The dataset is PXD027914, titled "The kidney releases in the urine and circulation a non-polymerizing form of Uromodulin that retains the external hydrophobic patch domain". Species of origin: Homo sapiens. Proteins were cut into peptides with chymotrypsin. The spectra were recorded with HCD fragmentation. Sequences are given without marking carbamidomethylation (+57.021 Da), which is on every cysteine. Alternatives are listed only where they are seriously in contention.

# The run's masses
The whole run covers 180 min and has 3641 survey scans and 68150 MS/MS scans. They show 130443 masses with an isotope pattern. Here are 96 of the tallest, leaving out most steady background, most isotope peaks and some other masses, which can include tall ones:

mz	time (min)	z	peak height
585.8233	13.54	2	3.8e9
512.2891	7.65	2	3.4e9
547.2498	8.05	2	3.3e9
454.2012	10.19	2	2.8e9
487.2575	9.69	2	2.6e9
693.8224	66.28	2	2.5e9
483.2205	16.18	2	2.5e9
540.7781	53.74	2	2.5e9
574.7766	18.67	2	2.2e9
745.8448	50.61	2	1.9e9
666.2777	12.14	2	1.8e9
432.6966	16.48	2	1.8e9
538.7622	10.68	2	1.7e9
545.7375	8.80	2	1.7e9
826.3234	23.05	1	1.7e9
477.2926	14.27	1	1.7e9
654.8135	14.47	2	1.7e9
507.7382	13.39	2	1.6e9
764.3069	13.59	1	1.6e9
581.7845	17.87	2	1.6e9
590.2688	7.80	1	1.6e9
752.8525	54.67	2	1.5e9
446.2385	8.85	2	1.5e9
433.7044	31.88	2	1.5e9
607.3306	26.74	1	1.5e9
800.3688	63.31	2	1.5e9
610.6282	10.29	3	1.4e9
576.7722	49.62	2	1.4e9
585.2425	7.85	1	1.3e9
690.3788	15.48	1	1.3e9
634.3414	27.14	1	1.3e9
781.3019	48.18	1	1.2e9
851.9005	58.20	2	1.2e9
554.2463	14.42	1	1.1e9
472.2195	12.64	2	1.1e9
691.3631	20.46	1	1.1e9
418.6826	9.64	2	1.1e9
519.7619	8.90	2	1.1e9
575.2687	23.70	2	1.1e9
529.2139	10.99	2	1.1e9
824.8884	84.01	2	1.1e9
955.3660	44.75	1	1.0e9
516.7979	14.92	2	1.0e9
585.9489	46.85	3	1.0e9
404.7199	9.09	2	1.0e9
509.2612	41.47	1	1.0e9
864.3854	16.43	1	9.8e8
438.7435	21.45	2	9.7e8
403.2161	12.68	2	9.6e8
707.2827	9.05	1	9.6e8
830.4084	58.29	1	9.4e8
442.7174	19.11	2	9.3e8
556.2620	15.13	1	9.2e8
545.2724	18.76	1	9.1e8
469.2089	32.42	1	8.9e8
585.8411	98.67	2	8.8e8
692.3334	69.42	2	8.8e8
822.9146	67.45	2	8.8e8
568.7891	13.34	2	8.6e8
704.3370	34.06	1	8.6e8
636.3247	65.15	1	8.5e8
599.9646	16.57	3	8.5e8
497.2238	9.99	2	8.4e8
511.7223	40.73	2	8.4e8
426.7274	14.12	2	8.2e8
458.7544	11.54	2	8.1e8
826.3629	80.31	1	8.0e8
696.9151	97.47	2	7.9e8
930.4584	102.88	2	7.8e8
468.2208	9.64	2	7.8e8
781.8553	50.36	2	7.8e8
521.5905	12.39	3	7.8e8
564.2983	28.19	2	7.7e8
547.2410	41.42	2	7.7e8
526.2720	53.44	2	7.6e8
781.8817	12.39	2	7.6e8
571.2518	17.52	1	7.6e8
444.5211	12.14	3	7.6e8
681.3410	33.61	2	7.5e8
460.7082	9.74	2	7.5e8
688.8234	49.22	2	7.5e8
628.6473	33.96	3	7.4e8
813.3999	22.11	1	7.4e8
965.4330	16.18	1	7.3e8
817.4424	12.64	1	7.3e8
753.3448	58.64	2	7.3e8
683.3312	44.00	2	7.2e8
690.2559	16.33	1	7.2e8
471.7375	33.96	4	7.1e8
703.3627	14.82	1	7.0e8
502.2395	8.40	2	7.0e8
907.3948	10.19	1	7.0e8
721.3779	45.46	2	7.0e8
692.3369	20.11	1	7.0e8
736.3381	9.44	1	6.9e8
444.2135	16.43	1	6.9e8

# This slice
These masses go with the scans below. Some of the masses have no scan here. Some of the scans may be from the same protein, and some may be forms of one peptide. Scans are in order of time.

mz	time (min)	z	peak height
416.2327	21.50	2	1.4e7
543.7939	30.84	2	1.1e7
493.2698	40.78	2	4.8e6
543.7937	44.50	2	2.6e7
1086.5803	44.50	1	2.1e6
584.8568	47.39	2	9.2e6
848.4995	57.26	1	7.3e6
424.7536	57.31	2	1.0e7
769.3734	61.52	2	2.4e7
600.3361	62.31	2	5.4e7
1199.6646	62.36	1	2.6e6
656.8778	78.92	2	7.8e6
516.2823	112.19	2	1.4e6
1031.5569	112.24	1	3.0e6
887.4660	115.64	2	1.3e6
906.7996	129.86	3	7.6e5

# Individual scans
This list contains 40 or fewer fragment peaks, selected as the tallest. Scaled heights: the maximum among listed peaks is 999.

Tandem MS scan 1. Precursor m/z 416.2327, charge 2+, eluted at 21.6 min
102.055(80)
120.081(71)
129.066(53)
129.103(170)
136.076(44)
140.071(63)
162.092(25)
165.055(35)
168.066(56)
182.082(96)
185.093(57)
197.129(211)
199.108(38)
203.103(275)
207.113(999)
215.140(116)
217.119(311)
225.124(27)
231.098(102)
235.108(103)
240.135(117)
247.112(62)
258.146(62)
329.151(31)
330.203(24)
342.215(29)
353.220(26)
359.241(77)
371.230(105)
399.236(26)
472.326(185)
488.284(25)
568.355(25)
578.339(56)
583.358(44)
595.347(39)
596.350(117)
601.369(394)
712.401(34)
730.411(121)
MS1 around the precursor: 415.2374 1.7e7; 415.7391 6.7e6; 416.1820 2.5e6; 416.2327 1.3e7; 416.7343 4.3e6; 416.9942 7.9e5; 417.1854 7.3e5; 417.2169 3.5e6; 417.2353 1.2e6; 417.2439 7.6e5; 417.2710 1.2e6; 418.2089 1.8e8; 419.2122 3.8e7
Peaks accounted for: 359.241: y3+, 472.326: y4+, 601.369: y5+, 730.411: y6+, 231.098: b2+, 342.215: y3-NH3+, 583.358: y5-H2O+, 712.401: y6-H2O+, 203.103: a2+, 399.236: internal EIR, 102.055: Imm-E
Candidates:
1. TEEIRAL	98%

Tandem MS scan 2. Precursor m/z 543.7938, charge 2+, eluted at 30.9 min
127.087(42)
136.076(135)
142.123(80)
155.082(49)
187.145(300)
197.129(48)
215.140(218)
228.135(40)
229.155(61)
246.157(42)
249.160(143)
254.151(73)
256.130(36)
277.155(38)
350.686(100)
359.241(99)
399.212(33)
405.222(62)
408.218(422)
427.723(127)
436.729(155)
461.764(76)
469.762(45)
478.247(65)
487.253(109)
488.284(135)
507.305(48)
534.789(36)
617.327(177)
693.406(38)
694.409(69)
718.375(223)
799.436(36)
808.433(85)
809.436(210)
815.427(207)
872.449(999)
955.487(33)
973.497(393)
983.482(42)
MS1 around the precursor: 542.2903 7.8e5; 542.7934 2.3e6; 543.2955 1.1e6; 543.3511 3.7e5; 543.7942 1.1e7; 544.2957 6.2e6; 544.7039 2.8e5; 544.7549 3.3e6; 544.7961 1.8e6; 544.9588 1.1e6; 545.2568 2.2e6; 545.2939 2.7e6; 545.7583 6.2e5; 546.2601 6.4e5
Peaks accounted for: 246.157: y2+, 359.241: y3+, 488.284: y4+, 617.327: y5+, 718.375: y6+, 815.427: y7+, 408.218: y7++, 872.449: y8+, 436.729: y8++, 973.497: y9+, 487.253: y9++, 215.140: b2+, 350.686: y6-H2O++, 399.212: y7-H2O++, 427.723: y8-H2O++, 955.487: y9-H2O+, 478.247: y9-H2O++, 197.129: b2-H2O+, 254.151: b3-H2O+, 187.145: a2+, 534.789: p-H2O++, 127.087: internal GP-CO, 155.082: internal GP, 256.130: internal TGP
Candidates:
1. ITGPTEEIRA	99%

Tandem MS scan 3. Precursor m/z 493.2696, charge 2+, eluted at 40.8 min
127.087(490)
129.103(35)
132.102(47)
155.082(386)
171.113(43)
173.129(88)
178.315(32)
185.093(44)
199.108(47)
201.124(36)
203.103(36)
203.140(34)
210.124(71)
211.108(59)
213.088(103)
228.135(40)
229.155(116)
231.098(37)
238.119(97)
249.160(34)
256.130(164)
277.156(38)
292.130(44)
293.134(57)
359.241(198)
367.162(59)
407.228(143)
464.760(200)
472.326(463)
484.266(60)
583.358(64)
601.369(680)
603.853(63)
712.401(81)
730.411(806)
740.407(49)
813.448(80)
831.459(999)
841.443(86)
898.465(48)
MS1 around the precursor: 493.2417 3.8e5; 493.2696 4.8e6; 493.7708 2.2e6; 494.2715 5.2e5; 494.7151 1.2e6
Relative to scan 1, this peptide measures about 154.07 Da heavier. The peaks in common include that scan's y3+, y4+, y5+ and y6+.
Peaks accounted for: 132.102: y1+, 203.140: y2+, 359.241: y3+, 472.326: y4+, 601.369: y5+, 730.411: y6+, 831.459: y7+, 464.760: y8++, 155.082: b2+, 256.130: b3+, 583.358: y5-H2O+, 712.401: y6-H2O+, 813.448: y7-H2O+, 407.228: y7-H2O++, 238.119: b3-H2O+, 367.162: b4-H2O+, 127.087: a2+, 228.135: a3+, 484.266: p-H2O++, 171.113: internal PT-CO, 199.108: internal PT, 203.103: internal TE-CO, 213.088: internal TE-H2O, 231.098: internal TE
Candidates:
1. GPTEEIRAL	99%

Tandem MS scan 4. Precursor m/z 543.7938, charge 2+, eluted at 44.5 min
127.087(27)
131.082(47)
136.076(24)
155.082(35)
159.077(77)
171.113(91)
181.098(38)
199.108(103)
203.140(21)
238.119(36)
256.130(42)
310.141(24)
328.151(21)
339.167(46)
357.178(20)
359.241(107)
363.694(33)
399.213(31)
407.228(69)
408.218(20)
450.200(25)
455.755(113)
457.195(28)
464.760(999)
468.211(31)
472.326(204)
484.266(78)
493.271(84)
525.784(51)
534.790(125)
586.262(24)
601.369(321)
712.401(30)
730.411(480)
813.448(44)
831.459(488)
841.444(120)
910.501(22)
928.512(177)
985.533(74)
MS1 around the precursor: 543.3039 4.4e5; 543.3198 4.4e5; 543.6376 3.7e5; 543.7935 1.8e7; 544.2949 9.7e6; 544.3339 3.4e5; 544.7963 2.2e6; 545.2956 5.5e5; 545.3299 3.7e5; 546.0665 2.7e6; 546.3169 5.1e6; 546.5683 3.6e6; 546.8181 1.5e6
Relative to scan 3, the neutral mass is about 101.05 Da heavier. Shared peaks include that scan's y2+, y3+, y4+, y5+, y6+, y7+ and y8++. Shifted by that mass: that scan's b2+ to 256.130 (b3+ here), b3+ to 357.178 (b4+ here).
Peaks accounted for: 203.140: y2+, 359.241: y3+, 472.326: y4+, 601.369: y5+, 730.411: y6+, 831.459: y7+, 928.512: y8+, 464.760: y8++, 985.533: y9+, 493.271: y9++, 159.077: b2+, 256.130: b3+, 357.178: b4+, 712.401: y6-H2O+, 813.448: y7-H2O+, 407.228: y7-H2O++, 910.501: y8-H2O+, 455.755: y8-H2O++, 484.266: y9-H2O++, 238.119: b3-H2O+, 339.167: b4-H2O+, 468.211: b5-H2O+, 131.082: a2+, 534.790: p-H2O++, 127.087: internal GP-CO, 155.082: internal GP, 171.113: internal PT-CO, 181.098: internal PT-H2O, 199.108: internal PT, 310.141: internal PTE-H2O, 328.151: internal PTE, 457.195: internal PTEE
Candidates:
1. TGPTEEIRAL	99%

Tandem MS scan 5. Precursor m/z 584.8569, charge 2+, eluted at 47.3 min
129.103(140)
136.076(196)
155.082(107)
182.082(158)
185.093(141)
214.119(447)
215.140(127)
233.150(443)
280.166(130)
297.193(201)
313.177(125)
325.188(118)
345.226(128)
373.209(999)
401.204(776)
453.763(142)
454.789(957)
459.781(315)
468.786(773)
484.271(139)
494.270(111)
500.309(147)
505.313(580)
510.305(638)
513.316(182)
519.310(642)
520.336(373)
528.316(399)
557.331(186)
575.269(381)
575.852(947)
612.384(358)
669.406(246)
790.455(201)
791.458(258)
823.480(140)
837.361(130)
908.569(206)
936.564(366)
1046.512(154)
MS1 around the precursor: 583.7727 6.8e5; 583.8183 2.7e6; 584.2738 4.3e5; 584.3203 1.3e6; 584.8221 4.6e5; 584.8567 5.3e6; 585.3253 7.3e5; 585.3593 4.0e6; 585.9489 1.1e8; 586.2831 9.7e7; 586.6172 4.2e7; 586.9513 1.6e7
Peaks accounted for: 233.150: y2+, 500.309: y5+, 557.331: y6+, 520.336: y10++, 513.316: b4+, 612.384: b5+, 669.406: b6+, 823.480: b8+, 936.564: b9+, 468.786: b9++, 519.310: b10++, 215.140: y2-H2O+, 459.781: b9-H2O++, 510.305: b10-H2O++, 908.569: a9+, 575.852: p-H2O++, 155.082: internal GP, 325.188: internal GPGL
Candidates:
1. ERVKVGPGLTL	99%

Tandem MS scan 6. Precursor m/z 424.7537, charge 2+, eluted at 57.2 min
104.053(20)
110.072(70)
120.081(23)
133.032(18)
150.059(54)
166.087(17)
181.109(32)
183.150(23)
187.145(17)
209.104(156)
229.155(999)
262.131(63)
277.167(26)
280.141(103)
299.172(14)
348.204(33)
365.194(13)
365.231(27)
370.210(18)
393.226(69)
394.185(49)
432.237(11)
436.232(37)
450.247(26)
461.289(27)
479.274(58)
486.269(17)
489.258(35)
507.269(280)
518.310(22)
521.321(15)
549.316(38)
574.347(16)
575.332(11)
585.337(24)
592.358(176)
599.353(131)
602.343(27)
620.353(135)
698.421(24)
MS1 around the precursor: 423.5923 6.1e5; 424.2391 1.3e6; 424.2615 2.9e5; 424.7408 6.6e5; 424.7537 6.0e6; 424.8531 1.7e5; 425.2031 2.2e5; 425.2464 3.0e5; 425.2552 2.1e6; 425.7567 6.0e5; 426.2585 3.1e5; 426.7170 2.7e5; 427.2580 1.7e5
Peaks accounted for: 229.155: y2+, 209.104: b2+, 280.141: b3+, 393.226: b4+, 450.247: b5+, 507.269: b6+, 620.353: b7+, 262.131: b3-H2O+, 432.237: b5-H2O+, 489.258: b6-H2O+, 602.343: b7-H2O+, 181.109: a2+, 365.231: a4+, 479.274: a6+, 592.358: a7+, 299.172: internal AIGG, 110.072: Imm-H
Candidates:
1. HAAIGGIPL	98%

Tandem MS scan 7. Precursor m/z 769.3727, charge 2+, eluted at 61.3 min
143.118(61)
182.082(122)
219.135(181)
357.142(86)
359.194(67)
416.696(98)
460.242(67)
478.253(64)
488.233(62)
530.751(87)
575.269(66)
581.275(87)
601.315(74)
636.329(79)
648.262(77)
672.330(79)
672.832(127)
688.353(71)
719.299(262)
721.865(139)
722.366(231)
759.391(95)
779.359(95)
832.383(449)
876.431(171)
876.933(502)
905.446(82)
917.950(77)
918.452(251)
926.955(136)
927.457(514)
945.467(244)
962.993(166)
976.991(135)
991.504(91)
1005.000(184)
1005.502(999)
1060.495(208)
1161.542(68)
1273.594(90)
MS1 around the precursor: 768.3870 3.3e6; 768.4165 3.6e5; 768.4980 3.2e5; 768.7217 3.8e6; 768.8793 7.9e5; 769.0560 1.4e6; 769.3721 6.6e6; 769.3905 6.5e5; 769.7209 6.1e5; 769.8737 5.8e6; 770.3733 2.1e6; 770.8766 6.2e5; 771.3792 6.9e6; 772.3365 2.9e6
Peaks accounted for: 219.135: y2+, 478.253: y5+, 648.262: b6+, 719.299: b7+, 832.383: b8+, 416.696: b8++, 945.467: b9+, 1060.495: b10+, 530.751: b10++, 1161.542: b11+, 581.275: b11++, 359.194: y4-H2O+, 460.242: y5-H2O+, 575.269: y6-H2O+, 688.353: y7-H2O+, 927.457: b9-H2O+
Candidates:
1. CAKGCAAILDTGTSL	99%

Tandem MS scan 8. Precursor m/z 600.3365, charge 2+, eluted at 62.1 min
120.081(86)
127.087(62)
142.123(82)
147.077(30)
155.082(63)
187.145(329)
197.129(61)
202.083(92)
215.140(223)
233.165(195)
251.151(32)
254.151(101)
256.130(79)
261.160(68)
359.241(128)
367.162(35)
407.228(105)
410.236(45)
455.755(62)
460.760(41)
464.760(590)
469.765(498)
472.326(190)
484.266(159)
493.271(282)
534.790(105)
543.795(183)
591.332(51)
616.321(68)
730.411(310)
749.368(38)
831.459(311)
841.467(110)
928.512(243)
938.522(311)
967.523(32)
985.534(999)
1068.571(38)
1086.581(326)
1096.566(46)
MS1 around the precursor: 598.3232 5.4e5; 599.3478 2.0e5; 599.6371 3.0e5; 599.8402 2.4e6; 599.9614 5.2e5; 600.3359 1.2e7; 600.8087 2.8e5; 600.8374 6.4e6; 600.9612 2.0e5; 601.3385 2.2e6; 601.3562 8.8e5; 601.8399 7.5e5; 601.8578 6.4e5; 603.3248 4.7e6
Compared with scan 2, the neutral mass is about 113.09 Da heavier. Shared peaks include scan 2's b2+. Shifted by that mass: scan 2's y2+ to 359.241 (y3+ here), y3+ to 472.326 (y4+ here), y5+ to 730.411 (y6+ here), y6+ to 831.459 (y7+ here), y7+ to 928.512 (y8+ here).
Peaks accounted for: 359.241: y3+, 472.326: y4+, 730.411: y6+, 831.459: y7+, 928.512: y8+, 464.760: y8++, 985.534: y9+, 493.271: y9++, 1086.581: y10+, 543.795: y10++, 215.140: b2+, 1068.571: b10+, 534.790: b10++, 407.228: y7-H2O++, 455.755: y8-H2O++, 967.523: y9-H2O+, 484.266: y9-H2O++, 197.129: b2-H2O+, 254.151: b3-H2O+, 187.145: a2+, 591.332: p-H2O++, 127.087: internal GP-CO, 155.082: internal GP, 256.130: internal TGP
Candidates:
1. ITGPTEEIRAL	99%

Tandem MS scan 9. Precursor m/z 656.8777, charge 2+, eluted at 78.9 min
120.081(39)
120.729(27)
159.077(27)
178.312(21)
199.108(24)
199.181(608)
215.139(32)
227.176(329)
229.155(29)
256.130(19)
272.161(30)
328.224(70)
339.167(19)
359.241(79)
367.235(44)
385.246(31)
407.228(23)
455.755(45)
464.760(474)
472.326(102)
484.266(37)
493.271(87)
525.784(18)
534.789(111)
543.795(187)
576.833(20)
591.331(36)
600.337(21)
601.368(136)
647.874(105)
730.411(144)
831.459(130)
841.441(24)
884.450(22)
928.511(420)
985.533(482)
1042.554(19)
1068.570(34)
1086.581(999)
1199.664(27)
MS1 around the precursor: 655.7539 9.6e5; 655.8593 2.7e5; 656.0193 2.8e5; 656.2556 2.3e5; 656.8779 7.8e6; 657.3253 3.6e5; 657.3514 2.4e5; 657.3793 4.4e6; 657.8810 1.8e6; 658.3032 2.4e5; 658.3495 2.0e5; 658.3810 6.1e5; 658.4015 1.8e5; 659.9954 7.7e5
Relative to scan 8, the neutral mass is about 113.08 Da heavier. The peaks in common include scan 8's y6+, y7+, y8+, y8++, y9+, y9++, y10+ and y10++. Shifted by that mass, divided by the ion's charge: that scan's b2+ to 328.224 (b3+ here), b10++ to 591.331 (b11++ here).
Peaks accounted for: 359.241: y3+, 472.326: y4+, 601.368: y5+, 730.411: y6+, 831.459: y7+, 928.511: y8+, 464.760: y8++, 985.533: y9+, 493.271: y9++, 1086.581: y10+, 543.795: y10++, 1199.664: y11+, 600.337: y11++, 227.176: b2+, 328.224: b3+, 385.246: b4+, 591.331: b11++, 407.228: y7-H2O++, 455.755: y8-H2O++, 484.266: y9-H2O++, 1068.570: y10-H2O+, 534.789: y10-H2O++, 367.235: b4-H2O+, 199.181: a2+, 647.874: p-H2O++, 159.077: internal TG, 199.108: internal PT, 215.139: internal IT, 256.130: internal TGP, 272.161: internal ITG
Candidates:
1. LITGPTEEIRAL	99%

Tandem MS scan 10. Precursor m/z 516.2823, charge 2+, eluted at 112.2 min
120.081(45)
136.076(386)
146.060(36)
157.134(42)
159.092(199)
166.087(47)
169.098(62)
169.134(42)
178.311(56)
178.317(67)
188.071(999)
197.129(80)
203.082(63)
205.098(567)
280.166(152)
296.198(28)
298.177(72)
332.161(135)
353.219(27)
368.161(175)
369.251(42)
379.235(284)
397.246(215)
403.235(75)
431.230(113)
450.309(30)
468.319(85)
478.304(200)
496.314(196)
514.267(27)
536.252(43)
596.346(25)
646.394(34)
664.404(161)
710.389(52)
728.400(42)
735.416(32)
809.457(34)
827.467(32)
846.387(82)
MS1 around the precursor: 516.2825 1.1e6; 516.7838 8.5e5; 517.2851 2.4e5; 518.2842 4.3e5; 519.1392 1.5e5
Peaks accounted for: 205.098: y1+, 368.161: y2+, 536.252: y4+, 197.129: b2+, 296.198: b3+, 397.246: b4+, 496.314: b5+, 664.404: b7+, 827.467: b8+, 379.235: b4-H2O+, 478.304: b5-H2O+, 646.394: b7-H2O+, 809.457: b8-H2O+, 169.134: a2+, 369.251: a4+, 468.319: a5+, 169.098: internal PA, 280.166: internal PVT-H2O, 298.177: internal PVT, 332.161: internal PAY, 431.230: internal VPAY, 136.076: Imm-Y, 159.092: Imm-W
Candidates:
1. VPVTVPAYW	99%

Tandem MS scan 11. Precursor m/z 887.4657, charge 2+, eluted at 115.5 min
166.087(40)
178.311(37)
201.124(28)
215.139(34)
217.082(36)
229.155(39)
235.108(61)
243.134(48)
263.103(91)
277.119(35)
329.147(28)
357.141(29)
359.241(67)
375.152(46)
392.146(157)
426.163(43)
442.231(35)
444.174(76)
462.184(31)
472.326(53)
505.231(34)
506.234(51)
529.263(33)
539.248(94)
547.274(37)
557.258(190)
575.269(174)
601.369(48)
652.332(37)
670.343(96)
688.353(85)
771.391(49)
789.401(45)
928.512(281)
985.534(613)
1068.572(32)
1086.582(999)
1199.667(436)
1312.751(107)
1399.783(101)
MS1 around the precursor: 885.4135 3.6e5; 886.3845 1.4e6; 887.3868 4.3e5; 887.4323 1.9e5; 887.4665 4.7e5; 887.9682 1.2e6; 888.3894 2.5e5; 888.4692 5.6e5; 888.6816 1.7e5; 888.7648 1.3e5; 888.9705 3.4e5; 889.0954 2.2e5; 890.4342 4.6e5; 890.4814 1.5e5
Compared with scan 9, this peptide measures about 461.18 Da heavier. The peaks in common include scan 9's y3+, y4+, y5+, y8+, y9+, y10+ and y11+. Shifted by that mass: that scan's b2+ to 688.353 (b7+ here), b3+ to 789.401 (b8+ here).
Peaks accounted for: 359.241: y3+, 472.326: y4+, 601.369: y5+, 928.512: y8+, 985.534: y9+, 1086.582: y10+, 1199.667: y11+, 1312.751: y12+, 1399.783: y13+, 217.082: b2+, 375.152: b4+, 462.184: b5+, 575.269: b6+, 688.353: b7+, 789.401: b8+, 1068.572: y10-H2O+, 357.141: b4-H2O+, 444.174: b5-H2O+, 557.258: b6-H2O+, 670.343: b7-H2O+, 771.391: b8-H2O+, 547.274: a6+, 201.124: internal SL, 215.139: internal IT, 243.134: internal EI
Candidates:
1. DTGTSLITGPTEEIRAL	99%

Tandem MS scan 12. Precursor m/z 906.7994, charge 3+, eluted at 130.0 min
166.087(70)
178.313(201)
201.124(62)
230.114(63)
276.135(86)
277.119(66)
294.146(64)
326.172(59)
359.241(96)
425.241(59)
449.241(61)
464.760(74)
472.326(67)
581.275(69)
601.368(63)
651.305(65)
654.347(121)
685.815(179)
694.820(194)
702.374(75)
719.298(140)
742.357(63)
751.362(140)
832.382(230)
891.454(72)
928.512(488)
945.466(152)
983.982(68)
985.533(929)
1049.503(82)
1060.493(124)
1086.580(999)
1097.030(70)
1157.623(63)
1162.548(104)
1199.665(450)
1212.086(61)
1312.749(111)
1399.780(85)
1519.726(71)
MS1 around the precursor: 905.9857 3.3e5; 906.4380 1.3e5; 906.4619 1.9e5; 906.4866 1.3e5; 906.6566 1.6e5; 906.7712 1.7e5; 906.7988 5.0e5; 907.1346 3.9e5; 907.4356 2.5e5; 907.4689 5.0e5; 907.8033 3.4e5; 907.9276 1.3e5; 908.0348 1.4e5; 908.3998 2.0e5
Against scan 11, this peptide measures about 944.46 Da heavier. Recurring here: scan 11's y4+, y5+, y8+, y9+, y10+, y11+, y12+ and y13+. Shifted by that mass: that scan's b6+ to 1519.726 (b15+ here).
Peaks accounted for: 359.241: y3+, 472.326: y4+, 601.368: y5+, 928.512: y8+, 464.760: y8++, 985.533: y9+, 1086.580: y10+, 1199.665: y11+, 1312.749: y12+, 1399.780: y13+, 719.298: b7+, 832.382: b8+, 945.466: b9+, 1060.493: b10+, 581.275: b11++, 1519.726: b15+, 651.305: b13-H2O++, 694.820: b14-H2O++, 751.362: b15-H2O++, 201.124: internal SL
Candidates:
1. CAKGCAAILDTGTSLITGPTEEIRAL	99%

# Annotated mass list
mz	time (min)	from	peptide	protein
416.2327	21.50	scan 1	TEEIRAL	NAPSA
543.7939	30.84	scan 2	ITGPTEEIRA	NAPSA
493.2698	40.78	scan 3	GPTEEIRAL	NAPSA
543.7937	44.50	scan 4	TGPTEEIRAL	NAPSA
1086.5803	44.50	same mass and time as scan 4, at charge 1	TGPTEEIRAL	NAPSA
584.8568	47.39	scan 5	ERVKVGPGLTL	NAPSA
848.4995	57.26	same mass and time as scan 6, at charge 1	HAAIGGIPL	NAPSA
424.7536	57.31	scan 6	HAAIGGIPL	NAPSA
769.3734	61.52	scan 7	CAKGCAAILDTGTSL	NAPSA
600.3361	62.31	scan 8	ITGPTEEIRAL	NAPSA
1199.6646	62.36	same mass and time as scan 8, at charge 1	ITGPTEEIRAL	NAPSA
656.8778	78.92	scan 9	LITGPTEEIRAL	NAPSA
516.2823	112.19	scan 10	VPVTVPAYW	NAPSA
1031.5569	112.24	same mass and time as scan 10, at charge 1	VPVTVPAYW	NAPSA
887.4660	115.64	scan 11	DTGTSLITGPTEEIRAL	NAPSA
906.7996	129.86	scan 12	CAKGCAAILDTGTSLITGPTEEIRAL	NAPSA

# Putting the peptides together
- Scans 1, 2, 3, 4, 5, 6, 7, 8, 9, 10, 11 and 12: 12 peptides of Napsin-A (NAPSA, O96009). These scans cover residues 250-258 and 263-308 of its 420 residues.